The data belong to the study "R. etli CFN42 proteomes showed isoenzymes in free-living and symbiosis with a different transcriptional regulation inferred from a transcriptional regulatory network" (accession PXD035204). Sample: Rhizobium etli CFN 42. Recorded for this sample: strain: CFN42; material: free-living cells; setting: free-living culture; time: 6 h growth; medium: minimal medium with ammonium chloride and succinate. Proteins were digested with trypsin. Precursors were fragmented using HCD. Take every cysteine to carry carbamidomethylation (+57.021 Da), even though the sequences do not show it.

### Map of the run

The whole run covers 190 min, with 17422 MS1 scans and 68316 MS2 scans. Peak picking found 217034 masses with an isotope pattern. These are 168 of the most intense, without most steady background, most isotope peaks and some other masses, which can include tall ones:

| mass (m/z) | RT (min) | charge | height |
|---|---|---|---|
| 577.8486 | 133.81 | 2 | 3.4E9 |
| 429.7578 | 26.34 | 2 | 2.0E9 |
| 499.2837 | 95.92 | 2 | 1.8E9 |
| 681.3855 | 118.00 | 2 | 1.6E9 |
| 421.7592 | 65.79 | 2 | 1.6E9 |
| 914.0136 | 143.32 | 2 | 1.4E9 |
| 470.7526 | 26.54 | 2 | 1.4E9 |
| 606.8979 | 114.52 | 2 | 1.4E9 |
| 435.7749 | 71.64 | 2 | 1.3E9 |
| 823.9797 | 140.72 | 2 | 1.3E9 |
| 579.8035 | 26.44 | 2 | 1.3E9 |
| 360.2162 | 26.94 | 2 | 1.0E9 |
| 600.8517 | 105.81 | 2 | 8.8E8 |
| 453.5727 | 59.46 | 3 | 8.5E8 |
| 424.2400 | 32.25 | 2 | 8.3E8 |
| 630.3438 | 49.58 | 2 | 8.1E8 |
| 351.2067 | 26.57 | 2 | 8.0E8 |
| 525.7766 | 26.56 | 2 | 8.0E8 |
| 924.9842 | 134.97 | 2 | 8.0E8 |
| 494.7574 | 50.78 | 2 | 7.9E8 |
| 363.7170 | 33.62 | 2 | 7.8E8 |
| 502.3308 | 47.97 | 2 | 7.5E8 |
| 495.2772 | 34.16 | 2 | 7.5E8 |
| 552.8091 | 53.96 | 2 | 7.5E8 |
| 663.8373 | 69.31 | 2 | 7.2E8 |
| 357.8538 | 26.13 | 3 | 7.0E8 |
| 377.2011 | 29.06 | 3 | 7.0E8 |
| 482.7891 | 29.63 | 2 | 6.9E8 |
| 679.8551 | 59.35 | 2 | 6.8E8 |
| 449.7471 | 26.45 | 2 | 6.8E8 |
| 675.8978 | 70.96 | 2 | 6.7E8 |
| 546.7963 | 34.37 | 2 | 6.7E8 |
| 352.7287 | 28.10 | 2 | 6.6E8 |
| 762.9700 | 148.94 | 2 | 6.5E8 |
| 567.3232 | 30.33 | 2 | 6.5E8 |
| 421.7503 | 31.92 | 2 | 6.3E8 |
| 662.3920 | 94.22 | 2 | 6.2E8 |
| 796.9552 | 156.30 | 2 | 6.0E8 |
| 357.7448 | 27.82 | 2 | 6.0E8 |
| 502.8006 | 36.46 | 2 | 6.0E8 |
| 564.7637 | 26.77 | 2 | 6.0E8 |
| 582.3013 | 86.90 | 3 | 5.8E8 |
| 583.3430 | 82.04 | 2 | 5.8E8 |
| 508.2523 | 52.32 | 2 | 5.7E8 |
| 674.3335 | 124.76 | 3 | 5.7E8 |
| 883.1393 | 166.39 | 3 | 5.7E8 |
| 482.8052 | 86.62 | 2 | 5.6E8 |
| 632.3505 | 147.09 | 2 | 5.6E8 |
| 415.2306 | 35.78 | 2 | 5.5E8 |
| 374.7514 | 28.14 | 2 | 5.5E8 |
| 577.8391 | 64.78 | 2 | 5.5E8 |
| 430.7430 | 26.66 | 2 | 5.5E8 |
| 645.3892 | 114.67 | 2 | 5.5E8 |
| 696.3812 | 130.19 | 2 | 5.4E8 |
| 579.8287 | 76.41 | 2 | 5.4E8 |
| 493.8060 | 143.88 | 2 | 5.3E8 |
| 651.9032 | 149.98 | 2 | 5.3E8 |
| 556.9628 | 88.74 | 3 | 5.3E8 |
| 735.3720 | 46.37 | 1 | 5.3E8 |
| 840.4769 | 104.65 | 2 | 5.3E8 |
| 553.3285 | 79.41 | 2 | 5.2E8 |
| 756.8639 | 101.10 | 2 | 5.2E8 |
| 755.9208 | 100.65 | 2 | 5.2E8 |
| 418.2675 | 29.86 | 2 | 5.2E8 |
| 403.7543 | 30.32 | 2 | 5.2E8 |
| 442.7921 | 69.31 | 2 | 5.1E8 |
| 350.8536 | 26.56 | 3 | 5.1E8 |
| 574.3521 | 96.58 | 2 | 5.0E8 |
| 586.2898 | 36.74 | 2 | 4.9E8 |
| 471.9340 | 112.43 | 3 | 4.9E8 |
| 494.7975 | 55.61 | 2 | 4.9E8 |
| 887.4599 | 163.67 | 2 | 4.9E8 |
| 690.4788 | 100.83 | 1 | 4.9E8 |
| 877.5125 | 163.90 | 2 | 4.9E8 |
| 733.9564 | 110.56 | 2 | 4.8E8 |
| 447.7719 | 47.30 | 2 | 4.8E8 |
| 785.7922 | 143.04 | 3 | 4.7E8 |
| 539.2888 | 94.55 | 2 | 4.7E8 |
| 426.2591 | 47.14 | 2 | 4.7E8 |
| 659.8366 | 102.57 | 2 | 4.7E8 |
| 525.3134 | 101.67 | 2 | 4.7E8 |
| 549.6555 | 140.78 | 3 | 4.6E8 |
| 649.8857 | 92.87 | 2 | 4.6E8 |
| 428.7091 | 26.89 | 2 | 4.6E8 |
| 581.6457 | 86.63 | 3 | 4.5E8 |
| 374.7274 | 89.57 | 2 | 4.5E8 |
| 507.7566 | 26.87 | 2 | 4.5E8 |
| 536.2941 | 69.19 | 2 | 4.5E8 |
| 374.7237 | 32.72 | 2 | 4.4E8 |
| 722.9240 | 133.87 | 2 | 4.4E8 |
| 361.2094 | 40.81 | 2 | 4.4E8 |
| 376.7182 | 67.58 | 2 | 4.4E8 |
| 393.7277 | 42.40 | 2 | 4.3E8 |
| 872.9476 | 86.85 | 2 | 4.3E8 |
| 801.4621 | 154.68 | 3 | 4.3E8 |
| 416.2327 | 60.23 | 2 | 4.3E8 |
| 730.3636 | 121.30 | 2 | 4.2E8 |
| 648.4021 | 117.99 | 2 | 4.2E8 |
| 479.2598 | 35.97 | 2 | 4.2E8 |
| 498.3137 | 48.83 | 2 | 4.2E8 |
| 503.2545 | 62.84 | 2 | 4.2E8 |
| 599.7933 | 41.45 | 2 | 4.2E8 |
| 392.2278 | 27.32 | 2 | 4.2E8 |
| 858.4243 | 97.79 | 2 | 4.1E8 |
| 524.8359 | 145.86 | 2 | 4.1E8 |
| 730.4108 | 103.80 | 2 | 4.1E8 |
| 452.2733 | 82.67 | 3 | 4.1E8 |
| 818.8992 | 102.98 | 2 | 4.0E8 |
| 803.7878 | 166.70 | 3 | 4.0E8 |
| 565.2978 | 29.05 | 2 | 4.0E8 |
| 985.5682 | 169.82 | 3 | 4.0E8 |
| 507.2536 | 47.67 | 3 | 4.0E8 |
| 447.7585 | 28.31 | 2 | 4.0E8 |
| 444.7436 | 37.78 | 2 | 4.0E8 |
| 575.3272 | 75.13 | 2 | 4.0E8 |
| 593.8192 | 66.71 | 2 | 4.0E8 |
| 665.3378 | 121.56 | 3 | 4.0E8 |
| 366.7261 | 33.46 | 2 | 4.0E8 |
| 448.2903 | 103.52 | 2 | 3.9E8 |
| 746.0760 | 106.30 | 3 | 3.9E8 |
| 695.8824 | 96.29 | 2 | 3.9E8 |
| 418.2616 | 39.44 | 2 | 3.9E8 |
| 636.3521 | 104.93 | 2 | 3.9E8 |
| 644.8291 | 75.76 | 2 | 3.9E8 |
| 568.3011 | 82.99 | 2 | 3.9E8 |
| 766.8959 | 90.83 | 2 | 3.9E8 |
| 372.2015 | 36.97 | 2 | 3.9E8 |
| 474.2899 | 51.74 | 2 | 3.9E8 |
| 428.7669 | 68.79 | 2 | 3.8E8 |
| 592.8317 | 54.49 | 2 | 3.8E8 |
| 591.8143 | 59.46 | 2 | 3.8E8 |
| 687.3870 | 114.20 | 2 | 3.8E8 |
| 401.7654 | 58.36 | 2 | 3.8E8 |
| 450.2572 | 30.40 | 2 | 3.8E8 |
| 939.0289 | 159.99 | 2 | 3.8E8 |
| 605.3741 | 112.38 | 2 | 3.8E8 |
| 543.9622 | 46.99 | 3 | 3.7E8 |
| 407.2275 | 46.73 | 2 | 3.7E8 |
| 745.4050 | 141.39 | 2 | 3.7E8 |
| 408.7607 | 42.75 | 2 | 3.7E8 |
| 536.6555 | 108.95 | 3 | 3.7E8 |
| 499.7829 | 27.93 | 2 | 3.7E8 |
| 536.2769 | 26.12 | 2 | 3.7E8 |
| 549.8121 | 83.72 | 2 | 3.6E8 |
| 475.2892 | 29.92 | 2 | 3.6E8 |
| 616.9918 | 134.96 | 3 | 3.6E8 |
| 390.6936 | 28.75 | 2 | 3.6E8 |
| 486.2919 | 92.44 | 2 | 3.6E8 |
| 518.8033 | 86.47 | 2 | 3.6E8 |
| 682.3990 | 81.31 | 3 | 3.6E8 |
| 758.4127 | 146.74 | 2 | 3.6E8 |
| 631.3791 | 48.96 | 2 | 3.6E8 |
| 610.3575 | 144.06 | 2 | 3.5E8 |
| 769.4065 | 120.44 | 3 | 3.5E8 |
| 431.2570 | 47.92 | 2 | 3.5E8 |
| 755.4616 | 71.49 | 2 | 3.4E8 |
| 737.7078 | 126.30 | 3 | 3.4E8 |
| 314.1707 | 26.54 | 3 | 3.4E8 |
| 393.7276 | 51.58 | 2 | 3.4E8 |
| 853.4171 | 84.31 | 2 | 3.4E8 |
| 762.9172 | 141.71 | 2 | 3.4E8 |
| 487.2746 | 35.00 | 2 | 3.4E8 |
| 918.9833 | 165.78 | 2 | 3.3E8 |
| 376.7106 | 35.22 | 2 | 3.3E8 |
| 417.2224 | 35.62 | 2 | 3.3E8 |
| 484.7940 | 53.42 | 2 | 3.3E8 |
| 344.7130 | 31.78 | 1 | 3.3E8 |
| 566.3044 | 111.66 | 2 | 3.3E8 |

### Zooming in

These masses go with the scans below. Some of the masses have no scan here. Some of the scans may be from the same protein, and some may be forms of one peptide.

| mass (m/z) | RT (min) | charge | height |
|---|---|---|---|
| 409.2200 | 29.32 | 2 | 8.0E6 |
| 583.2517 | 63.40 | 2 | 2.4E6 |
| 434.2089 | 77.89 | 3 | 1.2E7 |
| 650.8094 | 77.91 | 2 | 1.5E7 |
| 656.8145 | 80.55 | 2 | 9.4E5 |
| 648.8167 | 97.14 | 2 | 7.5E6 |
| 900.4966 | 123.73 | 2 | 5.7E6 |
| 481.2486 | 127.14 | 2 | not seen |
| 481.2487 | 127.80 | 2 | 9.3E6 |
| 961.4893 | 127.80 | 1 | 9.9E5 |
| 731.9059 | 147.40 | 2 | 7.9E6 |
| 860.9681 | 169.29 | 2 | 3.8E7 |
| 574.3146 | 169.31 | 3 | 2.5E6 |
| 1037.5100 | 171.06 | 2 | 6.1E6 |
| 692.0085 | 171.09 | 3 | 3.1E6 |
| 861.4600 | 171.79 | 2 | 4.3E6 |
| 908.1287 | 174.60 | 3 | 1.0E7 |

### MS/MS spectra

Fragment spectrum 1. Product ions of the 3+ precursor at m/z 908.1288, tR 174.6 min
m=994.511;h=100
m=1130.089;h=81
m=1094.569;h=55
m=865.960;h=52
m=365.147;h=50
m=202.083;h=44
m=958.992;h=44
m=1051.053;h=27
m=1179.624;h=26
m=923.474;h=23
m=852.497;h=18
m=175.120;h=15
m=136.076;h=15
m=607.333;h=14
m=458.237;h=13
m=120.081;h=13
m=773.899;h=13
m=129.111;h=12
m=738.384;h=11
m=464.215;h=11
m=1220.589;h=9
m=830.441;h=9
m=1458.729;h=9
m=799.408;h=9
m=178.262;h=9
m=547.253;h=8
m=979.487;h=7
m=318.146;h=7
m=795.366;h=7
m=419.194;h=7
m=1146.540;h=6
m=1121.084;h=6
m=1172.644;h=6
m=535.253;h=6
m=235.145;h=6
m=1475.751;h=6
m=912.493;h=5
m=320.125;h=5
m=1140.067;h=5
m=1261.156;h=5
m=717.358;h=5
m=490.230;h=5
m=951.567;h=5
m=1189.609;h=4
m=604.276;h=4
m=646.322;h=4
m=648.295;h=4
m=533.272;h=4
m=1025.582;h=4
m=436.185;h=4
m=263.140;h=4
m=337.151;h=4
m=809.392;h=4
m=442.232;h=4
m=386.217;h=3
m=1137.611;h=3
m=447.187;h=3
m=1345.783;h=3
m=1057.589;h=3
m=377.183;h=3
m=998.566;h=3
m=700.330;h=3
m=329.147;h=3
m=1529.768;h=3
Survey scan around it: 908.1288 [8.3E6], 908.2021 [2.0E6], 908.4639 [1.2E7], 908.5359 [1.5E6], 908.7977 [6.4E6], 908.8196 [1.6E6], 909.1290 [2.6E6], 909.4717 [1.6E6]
Annotation: imm F at 120.081 | imm Y at 136.076 | y1 at 175.120 | b2 at 202.083 | internal-YV-CO at 235.145 | internal-YV at 263.140 | internal-AADA at 329.147 | a3 at 337.151 | b3 at 365.147 | internal-NYV at 377.183 | b4-NH3 at 447.187 | b4 at 464.215 | b5 at 535.253 | b6-H2O at 604.276 | y4 at 607.333 | b7-H2O at 717.358 | y12++ at 738.384 | y13++ at 773.899 | y6 at 809.392 | y14++ at 830.441 | y15++ at 865.960 | y16++ at 923.474 | y17++ at 958.992 | y18++ at 994.511 | y19++ at 1051.053 | y20++ at 1094.569 | y21-H2O++ at 1121.084 | y21++ at 1130.089 | y22++ at 1179.624 | y23++ at 1261.156 | y12-NH3 at 1458.729 | y12 at 1475.751 | y13-NH3 at 1529.768
Proposed peptide: SNYVASIAADALAPLVVEESDRFER (confident, 99%)

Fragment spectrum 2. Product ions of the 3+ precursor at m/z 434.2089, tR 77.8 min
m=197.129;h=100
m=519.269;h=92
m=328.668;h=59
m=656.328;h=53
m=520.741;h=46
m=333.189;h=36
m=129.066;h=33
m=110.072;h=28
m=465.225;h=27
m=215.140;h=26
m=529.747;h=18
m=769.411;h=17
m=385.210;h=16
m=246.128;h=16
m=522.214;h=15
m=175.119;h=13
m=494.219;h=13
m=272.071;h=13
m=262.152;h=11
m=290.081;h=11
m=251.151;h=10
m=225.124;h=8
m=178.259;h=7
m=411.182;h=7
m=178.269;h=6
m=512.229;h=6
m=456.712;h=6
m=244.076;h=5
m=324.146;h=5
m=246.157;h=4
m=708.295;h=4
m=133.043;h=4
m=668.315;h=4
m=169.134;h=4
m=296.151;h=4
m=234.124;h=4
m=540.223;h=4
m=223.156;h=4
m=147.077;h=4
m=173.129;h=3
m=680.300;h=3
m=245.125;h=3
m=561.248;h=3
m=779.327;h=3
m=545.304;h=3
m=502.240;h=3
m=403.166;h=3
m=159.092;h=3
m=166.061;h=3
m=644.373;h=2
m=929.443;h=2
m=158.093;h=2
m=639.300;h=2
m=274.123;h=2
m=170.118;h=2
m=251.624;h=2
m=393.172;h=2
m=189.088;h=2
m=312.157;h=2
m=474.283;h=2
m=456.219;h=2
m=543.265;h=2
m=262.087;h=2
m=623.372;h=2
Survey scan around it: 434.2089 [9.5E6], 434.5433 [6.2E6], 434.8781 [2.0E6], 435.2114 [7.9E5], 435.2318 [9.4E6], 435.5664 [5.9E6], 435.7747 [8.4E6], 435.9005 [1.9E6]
Annotation: imm H at 110.072 | imm C(cam) at 133.043 | y1-NH3 at 158.093 | imm W at 159.092 | y1 at 175.119 | a2 at 215.140 | internal-LH-CO at 223.156 | b2-H2O at 225.124 | y2-NH3 at 245.125 | internal-CL-CO at 246.128 | internal-LH at 251.151 | y4-NH3++ at 251.624 | internal-EC-CO at 262.087 | y2 at 262.152 | internal-EC-H2O at 272.071 | internal-CL at 274.123 | internal-EC at 290.081 | internal-HW-CO at 296.151 | internal-HW at 324.146 | y5++ at 328.668 | y3 at 333.189 | y6++ at 385.210 | internal-IEC at 403.166 | internal-CLH at 411.182 | y7-H2O++ at 456.219 | y7-NH3++ at 456.712 | y7++ at 465.225 | y4-NH3 at 502.240 | y4 at 519.269 | y8-H2O++ at 520.741 | y8++ at 529.747 | internal-ECLH at 540.223 | y5-NH3 at 639.300 | y5 at 656.328 | y6 at 769.411 | y7 at 929.443
Proposed peptide: EIECLHWASR (confident, 99%)

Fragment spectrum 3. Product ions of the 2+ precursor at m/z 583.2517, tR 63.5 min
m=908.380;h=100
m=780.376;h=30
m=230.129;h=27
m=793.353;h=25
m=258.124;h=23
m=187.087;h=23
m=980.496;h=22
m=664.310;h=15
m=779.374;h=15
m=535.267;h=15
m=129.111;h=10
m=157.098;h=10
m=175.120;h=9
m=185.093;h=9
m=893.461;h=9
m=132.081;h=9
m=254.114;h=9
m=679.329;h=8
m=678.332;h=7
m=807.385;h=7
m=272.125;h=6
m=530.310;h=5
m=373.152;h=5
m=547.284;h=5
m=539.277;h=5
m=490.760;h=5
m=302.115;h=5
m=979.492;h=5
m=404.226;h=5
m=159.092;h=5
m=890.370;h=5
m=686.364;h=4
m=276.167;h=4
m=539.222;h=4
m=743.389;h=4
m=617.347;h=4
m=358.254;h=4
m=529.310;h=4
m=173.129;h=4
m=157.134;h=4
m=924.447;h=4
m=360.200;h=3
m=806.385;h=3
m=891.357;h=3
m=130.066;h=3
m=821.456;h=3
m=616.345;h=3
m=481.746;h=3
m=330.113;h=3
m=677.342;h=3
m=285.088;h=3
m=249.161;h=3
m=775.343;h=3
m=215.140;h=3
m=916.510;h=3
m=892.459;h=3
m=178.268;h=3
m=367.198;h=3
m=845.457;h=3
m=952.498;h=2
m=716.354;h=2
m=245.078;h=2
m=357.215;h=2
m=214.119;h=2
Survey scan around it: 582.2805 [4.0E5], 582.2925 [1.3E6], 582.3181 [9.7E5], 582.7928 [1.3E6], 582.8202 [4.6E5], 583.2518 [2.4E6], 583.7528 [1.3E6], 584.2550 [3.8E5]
Annotation: imm W at 159.092 | y1 at 175.120 | a2 at 230.129 | internal-DE at 245.078 | b2 at 258.124 | y2 at 276.167 | internal-WD at 302.115 | b3 at 373.152 | y3 at 404.226 | y4 at 535.267 | y8-NH3++ at 539.222 | y5 at 664.310 | y6-H2O at 775.343 | y6 at 793.353 | y7-H2O at 890.370 | y7-NH3 at 891.357 | y7 at 908.380
Proposed peptide: AWDEEMQTR (confident, 99%)
Another precursor seems to contribute: SPSITMTEAAR, 2+, precursor 582.29. Ions: b2 at 185.093 | b3 at 272.125 | y5 at 547.284 | y7 at 779.374 | y8 at 892.459 | y9 at 979.492

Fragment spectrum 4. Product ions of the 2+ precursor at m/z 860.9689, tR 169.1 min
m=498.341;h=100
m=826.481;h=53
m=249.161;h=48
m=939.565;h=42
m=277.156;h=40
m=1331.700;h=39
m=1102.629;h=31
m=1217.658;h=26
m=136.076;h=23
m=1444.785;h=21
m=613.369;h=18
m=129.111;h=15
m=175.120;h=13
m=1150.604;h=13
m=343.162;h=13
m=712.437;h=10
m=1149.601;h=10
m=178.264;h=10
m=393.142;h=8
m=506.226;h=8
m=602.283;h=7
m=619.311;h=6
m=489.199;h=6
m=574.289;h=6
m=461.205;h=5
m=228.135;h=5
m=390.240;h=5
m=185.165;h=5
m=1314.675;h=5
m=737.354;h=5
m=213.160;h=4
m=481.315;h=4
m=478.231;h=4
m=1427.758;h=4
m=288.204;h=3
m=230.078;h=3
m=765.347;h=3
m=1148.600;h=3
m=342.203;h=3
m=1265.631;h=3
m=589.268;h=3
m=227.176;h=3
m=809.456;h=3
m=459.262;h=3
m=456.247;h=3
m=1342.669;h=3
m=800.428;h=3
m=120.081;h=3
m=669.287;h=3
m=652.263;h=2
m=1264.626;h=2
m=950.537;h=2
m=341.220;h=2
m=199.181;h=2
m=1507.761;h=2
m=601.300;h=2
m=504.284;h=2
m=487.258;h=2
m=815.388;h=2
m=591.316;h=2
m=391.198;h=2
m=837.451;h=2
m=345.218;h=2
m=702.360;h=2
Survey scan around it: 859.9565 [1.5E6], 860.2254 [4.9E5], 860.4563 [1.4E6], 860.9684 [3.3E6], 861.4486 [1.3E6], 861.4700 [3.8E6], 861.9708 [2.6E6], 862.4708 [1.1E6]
Annotation: imm Y at 136.076 | y1 at 175.120 | internal-LL-CO at 199.181 | internal-LL at 227.176 | internal-LN at 228.135 | internal-ND at 230.078 | a2 at 249.161 | b2 at 277.156 | y2 at 288.204 | internal-LLN at 341.220 | internal-LND at 343.162 | b3 at 390.240 | internal-YIN at 391.198 | internal-NDY at 393.142 | internal-LLND at 456.247 | y4-NH3 at 481.315 | b4-NH3 at 487.258 | y4 at 498.341 | b4 at 504.284 | internal-LNDY at 506.226 | a5 at 591.316 | b5-H2O at 601.300 | b5-NH3 at 602.283 | y5 at 613.369 | b5 at 619.311 | y6 at 712.437 | b6-NH3 at 765.347 | y7-NH3 at 809.456 | y7 at 826.481 | y8 at 939.565 | y9 at 1102.629 | y10 at 1217.658 | y11-NH3 at 1314.675 | y11 at 1331.700 | y12-NH3 at 1427.758 | y12 at 1444.785
Proposed peptide: YLLNDYINVDPIIR (confident, 99%)

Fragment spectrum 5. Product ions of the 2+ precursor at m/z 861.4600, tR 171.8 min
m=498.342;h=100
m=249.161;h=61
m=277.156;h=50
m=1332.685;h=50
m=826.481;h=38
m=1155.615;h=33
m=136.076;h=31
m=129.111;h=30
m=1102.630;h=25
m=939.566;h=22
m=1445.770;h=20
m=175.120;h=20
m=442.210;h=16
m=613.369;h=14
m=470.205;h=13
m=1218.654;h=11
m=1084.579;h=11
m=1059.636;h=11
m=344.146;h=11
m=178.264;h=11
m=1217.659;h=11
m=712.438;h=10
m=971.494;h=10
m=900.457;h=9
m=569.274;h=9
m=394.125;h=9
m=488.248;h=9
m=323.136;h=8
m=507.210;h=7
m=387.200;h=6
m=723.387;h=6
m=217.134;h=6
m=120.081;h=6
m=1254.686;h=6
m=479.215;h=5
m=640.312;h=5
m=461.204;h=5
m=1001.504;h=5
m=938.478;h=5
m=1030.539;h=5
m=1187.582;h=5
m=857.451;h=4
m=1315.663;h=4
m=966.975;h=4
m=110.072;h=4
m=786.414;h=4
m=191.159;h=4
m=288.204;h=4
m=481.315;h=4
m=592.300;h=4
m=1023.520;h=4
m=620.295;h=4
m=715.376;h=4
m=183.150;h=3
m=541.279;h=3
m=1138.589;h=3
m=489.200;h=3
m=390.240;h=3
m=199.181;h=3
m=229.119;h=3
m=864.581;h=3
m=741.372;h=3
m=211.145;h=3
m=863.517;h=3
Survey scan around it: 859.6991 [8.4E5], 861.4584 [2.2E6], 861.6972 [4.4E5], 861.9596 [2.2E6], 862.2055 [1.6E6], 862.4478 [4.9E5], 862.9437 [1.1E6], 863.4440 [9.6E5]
Against scan 4, this peptide measures about 0.98 Da heavier. Shared peaks include scan 4's y2, y4, y5, y6, y7, y8, y9 and y10. Shifted by that mass: scan 4's b5 to 620.295, y11 to 1332.685, y12 to 1445.770.
Annotation: imm Y at 136.076 | y1 at 175.120 | internal-PI-CO at 183.150 | internal-PI at 211.145 | internal-LN(deam) at 229.119 | a2 at 249.161 | b2 at 277.156 | y2 at 288.204 | internal-LN(deam)D at 344.146 | b3 at 390.240 | internal-N(deam)DY at 394.125 | y4-NH3 at 481.315 | y4 at 498.342 | internal-LN(deam)DY at 507.210 | a5 at 592.300 | y5 at 613.369 | b5 at 620.295 | y6 at 712.438 | y12++ at 723.387 | y7 at 826.481 | y8 at 939.566 | y9 at 1102.630 | y10 at 1217.659 | y10 13C at 1218.654 | y11-NH3 at 1315.663 | y11 at 1332.685 | y12 at 1445.770
Proposed peptide: YLLN(deam)DYINVDPIIR (confident, 98%)

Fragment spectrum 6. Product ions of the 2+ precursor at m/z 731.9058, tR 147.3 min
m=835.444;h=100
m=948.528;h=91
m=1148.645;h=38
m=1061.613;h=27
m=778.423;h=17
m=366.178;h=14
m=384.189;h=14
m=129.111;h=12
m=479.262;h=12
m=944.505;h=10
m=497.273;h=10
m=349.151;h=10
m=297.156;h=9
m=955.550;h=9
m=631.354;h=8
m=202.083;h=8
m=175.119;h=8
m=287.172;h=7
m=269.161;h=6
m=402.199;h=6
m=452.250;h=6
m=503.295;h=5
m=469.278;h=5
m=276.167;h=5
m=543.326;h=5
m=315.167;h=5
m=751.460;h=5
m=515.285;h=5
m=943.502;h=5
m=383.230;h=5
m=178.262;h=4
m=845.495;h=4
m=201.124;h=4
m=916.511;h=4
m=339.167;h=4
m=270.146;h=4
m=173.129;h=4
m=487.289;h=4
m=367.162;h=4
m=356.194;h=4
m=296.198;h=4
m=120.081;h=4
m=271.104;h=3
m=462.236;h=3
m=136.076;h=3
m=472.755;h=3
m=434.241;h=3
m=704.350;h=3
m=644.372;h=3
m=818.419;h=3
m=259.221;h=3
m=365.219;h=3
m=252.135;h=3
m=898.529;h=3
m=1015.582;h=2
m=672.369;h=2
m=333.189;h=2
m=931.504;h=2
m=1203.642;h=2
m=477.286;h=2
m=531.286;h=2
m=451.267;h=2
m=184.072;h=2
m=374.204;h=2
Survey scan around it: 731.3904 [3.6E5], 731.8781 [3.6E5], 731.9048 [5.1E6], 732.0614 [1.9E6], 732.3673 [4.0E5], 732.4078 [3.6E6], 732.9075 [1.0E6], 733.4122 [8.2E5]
Annotation: imm F at 120.081 | internal-SL-CO at 173.129 | y1 at 175.119 | b3-H2O at 184.072 | internal-SL at 201.124 | b3 at 202.083 | y2 at 276.167 | a4 at 287.172 | b4-H2O at 297.156 | b4 at 315.167 | internal-QNL at 356.194 | a5 at 374.204 | b5-H2O at 384.189 | b5 at 402.199 | a6 at 487.289 | b6-H2O at 497.273 | y4 at 503.295 | b6 at 515.285 | y5 at 631.354 | y6 at 778.423 | y7-NH3 at 818.419 | y7 at 835.444 | y8-NH3 at 931.504 | y8 at 948.528 | y9 at 1061.613 | y10 at 1148.645
Proposed peptide: GGSLSIIGFQNLTR (confident, 99%)

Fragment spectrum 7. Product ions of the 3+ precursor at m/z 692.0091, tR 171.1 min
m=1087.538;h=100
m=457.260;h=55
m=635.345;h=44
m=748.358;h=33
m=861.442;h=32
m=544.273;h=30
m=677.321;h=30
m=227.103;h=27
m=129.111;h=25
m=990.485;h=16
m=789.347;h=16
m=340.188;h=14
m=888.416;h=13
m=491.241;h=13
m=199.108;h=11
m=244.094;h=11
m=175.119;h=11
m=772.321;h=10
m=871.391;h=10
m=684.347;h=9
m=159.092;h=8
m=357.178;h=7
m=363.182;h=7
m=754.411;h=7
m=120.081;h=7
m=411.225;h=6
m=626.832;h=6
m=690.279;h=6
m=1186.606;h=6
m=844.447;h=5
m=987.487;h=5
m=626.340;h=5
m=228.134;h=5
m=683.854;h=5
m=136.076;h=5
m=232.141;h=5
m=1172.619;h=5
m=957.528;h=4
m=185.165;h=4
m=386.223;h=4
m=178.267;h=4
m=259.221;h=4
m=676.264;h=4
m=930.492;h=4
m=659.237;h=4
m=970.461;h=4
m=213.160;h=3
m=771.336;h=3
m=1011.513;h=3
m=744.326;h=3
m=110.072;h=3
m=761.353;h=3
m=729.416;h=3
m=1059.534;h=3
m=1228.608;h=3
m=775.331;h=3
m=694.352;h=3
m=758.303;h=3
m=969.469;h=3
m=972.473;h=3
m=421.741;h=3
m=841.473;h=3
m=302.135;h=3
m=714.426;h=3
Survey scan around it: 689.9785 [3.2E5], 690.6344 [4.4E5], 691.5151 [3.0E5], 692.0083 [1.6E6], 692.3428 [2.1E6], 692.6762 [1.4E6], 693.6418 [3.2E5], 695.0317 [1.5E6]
Annotation: imm W at 159.092 | y1 at 175.119 | internal-PE-CO at 199.108 | internal-PE at 227.103 | b2 at 228.134 | y2 at 232.141 | internal-NE at 244.094 | internal-SDV at 302.135 | internal-PEL at 340.188 | b3 at 357.178 | y3 at 363.182 | internal-PELA at 411.225 | y4 at 491.241 | y9++ at 544.273 | y5 at 677.321 | b6 at 690.279 | y6 at 748.358 | a7 at 761.353 | b7-H2O at 771.336 | b7-NH3 at 772.321 | b7 at 789.347 | y7 at 861.442 | b8-NH3 at 871.391 | b8 at 888.416 | b9-H2O at 969.469 | b9-NH3 at 970.461 | y8-H2O at 972.473 | b9 at 987.487 | y8 at 990.485 | y9 at 1087.538 | y10 at 1186.606
Proposed peptide: LNEMSDVVVPELAWQMGR (confident, 99%)

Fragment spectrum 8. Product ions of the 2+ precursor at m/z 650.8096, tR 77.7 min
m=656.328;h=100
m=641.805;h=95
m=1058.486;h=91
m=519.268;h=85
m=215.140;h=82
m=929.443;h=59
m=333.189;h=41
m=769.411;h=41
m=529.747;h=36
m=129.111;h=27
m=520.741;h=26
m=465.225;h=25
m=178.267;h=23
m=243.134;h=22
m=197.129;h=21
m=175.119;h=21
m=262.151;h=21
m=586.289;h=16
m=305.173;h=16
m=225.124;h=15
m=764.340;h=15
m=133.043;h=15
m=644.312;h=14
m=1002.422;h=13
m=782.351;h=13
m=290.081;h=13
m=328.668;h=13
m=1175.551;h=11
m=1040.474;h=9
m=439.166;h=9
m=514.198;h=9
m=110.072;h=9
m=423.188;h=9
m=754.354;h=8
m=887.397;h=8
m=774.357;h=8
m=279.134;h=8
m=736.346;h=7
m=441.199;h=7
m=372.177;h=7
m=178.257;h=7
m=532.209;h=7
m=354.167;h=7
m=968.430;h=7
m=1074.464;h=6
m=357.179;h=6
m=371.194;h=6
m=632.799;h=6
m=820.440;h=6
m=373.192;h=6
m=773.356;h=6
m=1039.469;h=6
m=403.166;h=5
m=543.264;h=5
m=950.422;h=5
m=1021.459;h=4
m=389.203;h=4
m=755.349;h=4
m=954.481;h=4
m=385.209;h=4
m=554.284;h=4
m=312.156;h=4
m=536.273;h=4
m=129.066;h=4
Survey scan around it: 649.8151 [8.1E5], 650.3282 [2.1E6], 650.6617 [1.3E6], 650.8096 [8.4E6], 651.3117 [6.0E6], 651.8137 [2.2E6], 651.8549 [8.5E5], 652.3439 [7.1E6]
The same neutral mass as scan 2, in a different charge state and at about the same time. Recurring here: that scan's y4, y5, y5++, y6, y6++, y7, y7++ and y8++.
Annotation: imm H at 110.072 | imm C(cam) at 133.043 | y1 at 175.119 | a2 at 215.140 | b2-H2O at 225.124 | b2 at 243.134 | y2 at 262.151 | internal-EC at 290.081 | y5++ at 328.668 | y3 at 333.189 | b3-H2O at 354.167 | b3 at 372.177 | y6++ at 385.209 | internal-IEC at 403.166 | y7++ at 465.225 | b4-H2O at 514.198 | y4 at 519.268 | y8-H2O++ at 520.741 | y8++ at 529.747 | b4 at 532.209 | y9++ at 586.289 | precursor-H2O++ at 641.805 | y5 at 656.328 | a6 at 754.354 | b6-H2O at 764.340 | y6 at 769.411 | b6 at 782.351 | y7 at 929.443 | b7-H2O at 950.422 | b7 at 968.430 | b8-H2O at 1021.459 | b8 at 1039.469 | y8-H2O at 1040.474 | y8 at 1058.486
Proposed peptide: EIECLHWASR (confident, 99%)

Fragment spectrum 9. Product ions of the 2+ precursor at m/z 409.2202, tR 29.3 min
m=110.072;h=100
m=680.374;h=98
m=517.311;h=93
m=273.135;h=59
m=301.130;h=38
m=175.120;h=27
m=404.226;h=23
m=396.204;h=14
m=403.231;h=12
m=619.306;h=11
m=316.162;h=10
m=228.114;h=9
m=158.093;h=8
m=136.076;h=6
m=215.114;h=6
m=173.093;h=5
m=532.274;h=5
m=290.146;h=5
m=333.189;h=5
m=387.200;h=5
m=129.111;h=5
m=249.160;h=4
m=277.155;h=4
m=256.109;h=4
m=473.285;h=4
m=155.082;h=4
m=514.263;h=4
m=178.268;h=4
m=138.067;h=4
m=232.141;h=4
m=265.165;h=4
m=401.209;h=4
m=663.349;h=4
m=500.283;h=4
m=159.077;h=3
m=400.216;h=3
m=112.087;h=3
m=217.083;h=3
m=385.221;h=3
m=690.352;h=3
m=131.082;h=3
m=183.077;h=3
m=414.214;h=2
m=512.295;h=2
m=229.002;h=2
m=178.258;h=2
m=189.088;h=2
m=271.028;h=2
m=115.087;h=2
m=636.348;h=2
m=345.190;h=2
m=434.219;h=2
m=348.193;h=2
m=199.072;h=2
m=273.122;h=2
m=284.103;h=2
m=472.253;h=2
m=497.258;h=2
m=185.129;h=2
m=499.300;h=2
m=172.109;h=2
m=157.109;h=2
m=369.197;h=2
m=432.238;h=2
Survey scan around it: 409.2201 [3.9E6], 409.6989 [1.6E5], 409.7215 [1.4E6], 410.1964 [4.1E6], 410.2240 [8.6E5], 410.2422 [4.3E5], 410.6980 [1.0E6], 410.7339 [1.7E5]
Annotation: imm H at 110.072 | imm R-NH3 at 112.087 | internal-TG-CO at 131.082 | imm Y at 136.076 | internal-AT-H2O at 155.082 | y1-H2O at 157.109 | y1-NH3 at 158.093 | internal-TG at 159.077 | internal-AT at 173.093 | y1 at 175.120 | internal-LA at 185.129 | y2-NH3 at 215.114 | y2 at 232.141 | internal-YL-CO at 249.160 | a2 at 273.135 | internal-YL at 277.155 | b2 at 301.130 | y3-NH3 at 316.162 | y3 at 333.189 | internal-YLA at 348.193 | y4-NH3 at 387.200 | b3-H2O at 396.204 | precursor-H2O++ at 400.216 | y4 at 404.226 | b3 at 414.214 | y5-H2O at 499.300 | y5-NH3 at 500.283 | y5 at 517.311 | y6-NH3 at 663.349 | y6 at 680.374
Proposed peptide: HYLATGR (leaning, 80%) / HYIATGR (doubtful, 15%)
These differ only by I and L, which have the same mass.

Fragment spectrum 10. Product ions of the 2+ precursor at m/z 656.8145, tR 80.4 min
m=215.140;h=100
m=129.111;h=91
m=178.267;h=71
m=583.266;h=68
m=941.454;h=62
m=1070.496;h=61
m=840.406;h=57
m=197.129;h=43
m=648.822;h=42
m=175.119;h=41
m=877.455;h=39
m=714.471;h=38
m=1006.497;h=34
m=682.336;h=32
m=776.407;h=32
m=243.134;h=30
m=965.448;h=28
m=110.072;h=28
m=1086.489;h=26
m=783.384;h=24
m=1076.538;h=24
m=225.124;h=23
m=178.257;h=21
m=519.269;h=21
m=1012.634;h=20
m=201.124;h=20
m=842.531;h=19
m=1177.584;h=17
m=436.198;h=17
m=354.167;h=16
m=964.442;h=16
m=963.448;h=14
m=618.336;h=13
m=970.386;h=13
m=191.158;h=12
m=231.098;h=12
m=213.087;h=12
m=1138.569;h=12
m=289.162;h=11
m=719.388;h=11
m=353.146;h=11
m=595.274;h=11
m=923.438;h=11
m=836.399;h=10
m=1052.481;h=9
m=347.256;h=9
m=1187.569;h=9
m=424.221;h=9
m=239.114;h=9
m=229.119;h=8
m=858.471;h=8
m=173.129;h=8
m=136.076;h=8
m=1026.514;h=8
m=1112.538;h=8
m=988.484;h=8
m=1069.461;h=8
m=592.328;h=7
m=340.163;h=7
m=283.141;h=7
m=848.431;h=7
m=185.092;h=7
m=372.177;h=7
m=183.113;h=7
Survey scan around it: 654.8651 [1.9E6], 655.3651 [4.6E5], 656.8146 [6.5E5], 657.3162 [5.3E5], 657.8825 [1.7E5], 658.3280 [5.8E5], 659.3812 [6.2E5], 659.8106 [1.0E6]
Annotation: y1 at 175.119 | a2 at 215.140 | b2-H2O at 225.124 | b2 at 243.134 | y2 at 289.162 | b3-H2O at 354.167 | b3 at 372.177 | y3 at 436.198 | y4-CH4SO at 519.269 | y4 at 583.266 | y5-CH4SO at 618.336 | y5 at 682.336 | y6-CH4SO at 719.388 | y7-CH4SO at 776.407 | y6 at 783.384 | y7 at 840.406 | y8-CH4SO at 877.455 | y8-H2O at 923.438 | y8 at 941.454 | y9-CH4SO at 1006.497 | y9-H2O at 1052.481 | y9 at 1070.496
Proposed peptide: EIETGTVFM(ox)NR (confident, 99%)

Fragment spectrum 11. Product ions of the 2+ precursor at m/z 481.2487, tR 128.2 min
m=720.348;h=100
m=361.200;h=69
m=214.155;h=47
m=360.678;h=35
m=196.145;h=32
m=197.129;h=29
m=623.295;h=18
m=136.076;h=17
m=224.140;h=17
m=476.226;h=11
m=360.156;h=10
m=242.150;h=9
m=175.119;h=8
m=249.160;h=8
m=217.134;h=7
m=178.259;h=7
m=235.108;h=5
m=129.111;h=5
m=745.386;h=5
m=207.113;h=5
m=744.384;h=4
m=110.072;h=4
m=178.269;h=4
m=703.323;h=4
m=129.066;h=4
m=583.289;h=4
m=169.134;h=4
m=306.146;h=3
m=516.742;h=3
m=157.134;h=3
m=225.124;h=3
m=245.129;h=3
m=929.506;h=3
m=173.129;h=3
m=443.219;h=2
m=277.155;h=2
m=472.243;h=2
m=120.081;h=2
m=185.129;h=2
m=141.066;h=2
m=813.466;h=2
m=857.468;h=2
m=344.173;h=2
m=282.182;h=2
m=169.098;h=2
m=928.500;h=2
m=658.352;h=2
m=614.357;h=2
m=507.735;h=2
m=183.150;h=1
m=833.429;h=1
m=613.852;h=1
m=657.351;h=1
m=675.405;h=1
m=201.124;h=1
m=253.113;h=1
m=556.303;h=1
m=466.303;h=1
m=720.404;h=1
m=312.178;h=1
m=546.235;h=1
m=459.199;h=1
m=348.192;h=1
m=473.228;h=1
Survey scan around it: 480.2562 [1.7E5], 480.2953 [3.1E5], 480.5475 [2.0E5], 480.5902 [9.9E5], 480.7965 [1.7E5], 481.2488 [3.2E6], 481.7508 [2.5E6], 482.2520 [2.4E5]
Annotation: imm F at 120.081 | y1 at 175.119 | a2 at 214.155 | internal-PF-CO at 217.134 | b2-H2O at 224.140 | b2-NH3 at 225.124 | b2 at 242.150 | internal-PF at 245.129 | y2-NH3 at 344.173 | internal-PFD at 360.156 | y5++ at 360.678 | y2 at 361.200 | y3-NH3 at 459.199 | precursor-H2O++ at 472.243 | y3 at 476.226 | internal-PFDW at 546.235 | b5-H2O at 583.289 | y4 at 623.295 | y5-NH3 at 703.323 | y5 at 720.348 | y6 at 833.429
Proposed peptide: QLPFDWR (confident, 99%)

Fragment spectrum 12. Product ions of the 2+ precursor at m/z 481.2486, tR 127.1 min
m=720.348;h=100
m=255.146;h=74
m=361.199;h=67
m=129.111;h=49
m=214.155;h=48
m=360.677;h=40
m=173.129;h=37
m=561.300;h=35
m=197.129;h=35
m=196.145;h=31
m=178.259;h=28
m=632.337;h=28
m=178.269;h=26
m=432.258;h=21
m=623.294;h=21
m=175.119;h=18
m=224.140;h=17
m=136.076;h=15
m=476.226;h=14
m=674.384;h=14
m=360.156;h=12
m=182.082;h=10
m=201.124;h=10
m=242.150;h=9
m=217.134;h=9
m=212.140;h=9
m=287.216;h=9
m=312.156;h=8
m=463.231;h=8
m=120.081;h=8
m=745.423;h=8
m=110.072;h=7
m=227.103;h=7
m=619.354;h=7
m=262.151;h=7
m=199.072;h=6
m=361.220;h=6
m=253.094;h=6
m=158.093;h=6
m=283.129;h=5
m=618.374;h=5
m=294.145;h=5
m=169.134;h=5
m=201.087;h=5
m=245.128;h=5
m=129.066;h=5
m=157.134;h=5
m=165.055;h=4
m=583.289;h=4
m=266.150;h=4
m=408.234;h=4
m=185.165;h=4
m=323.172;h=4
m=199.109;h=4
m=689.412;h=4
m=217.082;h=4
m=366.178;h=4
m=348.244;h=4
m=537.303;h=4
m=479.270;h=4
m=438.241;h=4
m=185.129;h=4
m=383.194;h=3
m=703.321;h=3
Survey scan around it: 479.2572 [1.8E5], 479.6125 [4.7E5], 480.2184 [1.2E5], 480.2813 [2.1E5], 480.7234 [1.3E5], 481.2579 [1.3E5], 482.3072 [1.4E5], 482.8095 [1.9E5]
Same precursor as scan 11. The peaks in common include scan 11's b2, y1, y2, y3, y4, y5 and y5++.
Annotation: imm F at 120.081 | y1-NH3 at 158.093 | y1 at 175.119 | a2 at 214.155 | b2-H2O at 224.140 | b2 at 242.150 | internal-PFD at 360.156 | y5++ at 360.677 | y2 at 361.199 | y3 at 476.226 | b5-H2O at 583.289 | y4 at 623.294 | y5-NH3 at 703.321 | y5 at 720.348
Proposed peptide: QLPFDWR (confident, 98%)

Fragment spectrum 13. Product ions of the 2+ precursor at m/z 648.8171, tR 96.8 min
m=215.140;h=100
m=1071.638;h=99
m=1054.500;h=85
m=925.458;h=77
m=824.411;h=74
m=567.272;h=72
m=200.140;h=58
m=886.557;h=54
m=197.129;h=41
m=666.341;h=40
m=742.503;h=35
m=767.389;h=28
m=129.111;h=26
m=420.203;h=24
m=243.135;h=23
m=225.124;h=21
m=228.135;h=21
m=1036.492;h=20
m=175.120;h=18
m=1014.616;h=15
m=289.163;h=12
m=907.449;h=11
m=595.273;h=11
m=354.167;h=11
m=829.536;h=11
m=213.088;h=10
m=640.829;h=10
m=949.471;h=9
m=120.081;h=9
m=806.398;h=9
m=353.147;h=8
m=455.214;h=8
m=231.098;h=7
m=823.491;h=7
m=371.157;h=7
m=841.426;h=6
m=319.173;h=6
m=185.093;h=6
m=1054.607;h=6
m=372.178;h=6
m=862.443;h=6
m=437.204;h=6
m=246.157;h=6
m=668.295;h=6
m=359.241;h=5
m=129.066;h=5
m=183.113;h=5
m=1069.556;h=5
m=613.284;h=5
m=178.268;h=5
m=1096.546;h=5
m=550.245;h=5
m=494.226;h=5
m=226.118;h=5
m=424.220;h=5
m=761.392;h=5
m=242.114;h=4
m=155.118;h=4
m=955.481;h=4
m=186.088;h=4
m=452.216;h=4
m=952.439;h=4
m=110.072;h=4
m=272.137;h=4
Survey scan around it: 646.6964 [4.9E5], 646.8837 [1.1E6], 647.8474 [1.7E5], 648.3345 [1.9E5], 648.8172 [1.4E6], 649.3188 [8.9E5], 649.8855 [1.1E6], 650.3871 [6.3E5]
Relative to scan 10, this peptide measures about 15.99 Da lighter. Recurring here: that scan's b2, b3, y1 and y2. Moved by the same mass: scan 10's y3 to 420.203, y4 to 567.272, y5 to 666.341, y6 to 767.389, y7 to 824.411.
Annotation: imm F at 120.081 | y1 at 175.120 | internal-ET-H2O at 213.088 | a2 at 215.140 | b2-H2O at 225.124 | internal-ET at 231.098 | b2 at 243.135 | y2-NH3 at 272.137 | y2 at 289.163 | b3-H2O at 354.167 | b3 at 372.178 | y3 at 420.203 | b4-H2O at 455.214 | y4-NH3 at 550.245 | y4 at 567.272 | b6-H2O at 613.284 | y5 at 666.341 | y6 at 767.389 | y7-H2O at 806.398 | y7 at 824.411 | y8-H2O at 907.449 | y8 at 925.458 | y9-H2O at 1036.492 | y9 at 1054.500
Proposed peptide: EIETGTVFMNR (confident, 99%)

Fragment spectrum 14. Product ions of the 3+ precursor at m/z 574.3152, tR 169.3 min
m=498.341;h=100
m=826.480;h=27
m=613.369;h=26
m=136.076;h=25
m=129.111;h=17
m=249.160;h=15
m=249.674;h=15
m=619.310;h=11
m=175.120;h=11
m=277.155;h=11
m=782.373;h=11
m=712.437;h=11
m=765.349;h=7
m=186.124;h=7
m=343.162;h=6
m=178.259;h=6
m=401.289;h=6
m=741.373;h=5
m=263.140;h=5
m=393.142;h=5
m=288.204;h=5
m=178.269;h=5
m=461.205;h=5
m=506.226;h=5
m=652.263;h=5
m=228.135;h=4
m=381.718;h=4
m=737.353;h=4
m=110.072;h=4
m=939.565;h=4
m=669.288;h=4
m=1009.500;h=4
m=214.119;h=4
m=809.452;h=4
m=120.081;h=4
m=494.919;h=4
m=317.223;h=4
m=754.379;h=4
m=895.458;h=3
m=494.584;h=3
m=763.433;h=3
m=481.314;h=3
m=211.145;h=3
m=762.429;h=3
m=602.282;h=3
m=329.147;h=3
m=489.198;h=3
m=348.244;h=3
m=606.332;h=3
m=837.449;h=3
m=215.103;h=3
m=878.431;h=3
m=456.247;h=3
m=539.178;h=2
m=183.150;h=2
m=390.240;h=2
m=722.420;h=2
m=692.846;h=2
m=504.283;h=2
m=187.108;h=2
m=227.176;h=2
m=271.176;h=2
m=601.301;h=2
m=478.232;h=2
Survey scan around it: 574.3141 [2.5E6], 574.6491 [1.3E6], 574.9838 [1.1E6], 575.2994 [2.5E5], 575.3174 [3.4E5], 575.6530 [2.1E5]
The same neutral mass as scan 4, at another charge and at about the same time. The peaks in common include that scan's b5, y1, y2, y4, y5, y6, y7 and y8.
Annotation: imm Y at 136.076 | y1 at 175.120 | internal-PI-CO at 183.150 | internal-NV-CO at 186.124 | internal-VD-CO at 187.108 | internal-PI at 211.145 | internal-NV at 214.119 | internal-VD at 215.103 | internal-LL at 227.176 | internal-LN at 228.135 | a2 at 249.160 | y4++ at 249.674 | y2-NH3 at 271.176 | b2 at 277.155 | y2 at 288.204 | internal-NVD at 329.147 | internal-LND at 343.162 | b3 at 390.240 | internal-NDY at 393.142 | y3 at 401.289 | internal-LLND at 456.247 | y4-NH3 at 481.314 | y4 at 498.341 | b4 at 504.283 | internal-LNDY at 506.226 | b5-H2O at 601.301 | b5-NH3 at 602.282 | y5 at 613.369 | b5 at 619.310 | y6 at 712.437 | a6 at 754.379 | b6-NH3 at 765.349 | b6 at 782.373 | y7-NH3 at 809.452 | y7 at 826.480 | b7-NH3 at 878.431 | b7 at 895.458 | y8 at 939.565 | b8 at 1009.500
Proposed peptide: YLLNDYINVDPIIR (confident, 99%)

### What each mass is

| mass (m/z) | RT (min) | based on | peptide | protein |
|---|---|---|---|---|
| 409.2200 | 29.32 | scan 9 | HYLATGR (I or L uncertain) | cobP |
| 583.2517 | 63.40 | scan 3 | AWDEEMQTR | cobP |
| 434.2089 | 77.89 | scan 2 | EIECLHWASR | cinRa |
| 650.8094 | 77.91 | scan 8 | EIECLHWASR | cinRa |
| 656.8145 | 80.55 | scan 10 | EIETGTVFM(ox)NR | Probable aldehyde dehydrogenase protein (Q2K683) |
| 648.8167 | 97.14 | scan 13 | EIETGTVFMNR | Probable aldehyde dehydrogenase protein (Q2K683) |
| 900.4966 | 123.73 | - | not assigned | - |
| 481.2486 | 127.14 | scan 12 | QLPFDWR | cinRa |
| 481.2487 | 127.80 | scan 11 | QLPFDWR | cinRa |
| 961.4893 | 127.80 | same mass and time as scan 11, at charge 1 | QLPFDWR | cinRa |
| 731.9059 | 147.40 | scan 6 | GGSLSIIGFQNLTR | Probable aldehyde dehydrogenase protein (Q2K683) |
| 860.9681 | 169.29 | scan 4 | YLLNDYINVDPIIR | cinRa |
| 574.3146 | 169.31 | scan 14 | YLLNDYINVDPIIR | cinRa |
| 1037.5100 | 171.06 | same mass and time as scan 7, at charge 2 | LNEMSDVVVPELAWQMGR | Probable aldehyde dehydrogenase protein (Q2K683) |
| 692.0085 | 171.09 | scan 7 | LNEMSDVVVPELAWQMGR | Probable aldehyde dehydrogenase protein (Q2K683) |
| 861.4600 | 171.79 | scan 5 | YLLN(deam)DYINVDPIIR | cinRa |
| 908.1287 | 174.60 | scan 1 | SNYVASIAADALAPLVVEESDRFER | Probable aldehyde dehydrogenase protein (Q2K683) |

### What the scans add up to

- Scans 1, 6, 7, 10 and 13: 4 peptides of Probable aldehyde dehydrogenase protein (RHE_CH02885, Q2K683). These scans cover residues 59-76, 91-115, 408-418 and 437-450 of its 461 residues.
- Scans 2, 4, 5, 8, 11, 12 and 14: 3 peptides of Autoinducer transcriptional regulator protein (cinRa, Q2K2Q3). These scans cover residues 83-96, 102-108 and 197-206 of its 261 residues.
- Scans 3 and 9: 2 peptides of Bifunctional adenosylcobalamin biosynthesis protein (cobP, Q2K7B8). These scans cover residues 30-45 of its 169 residues.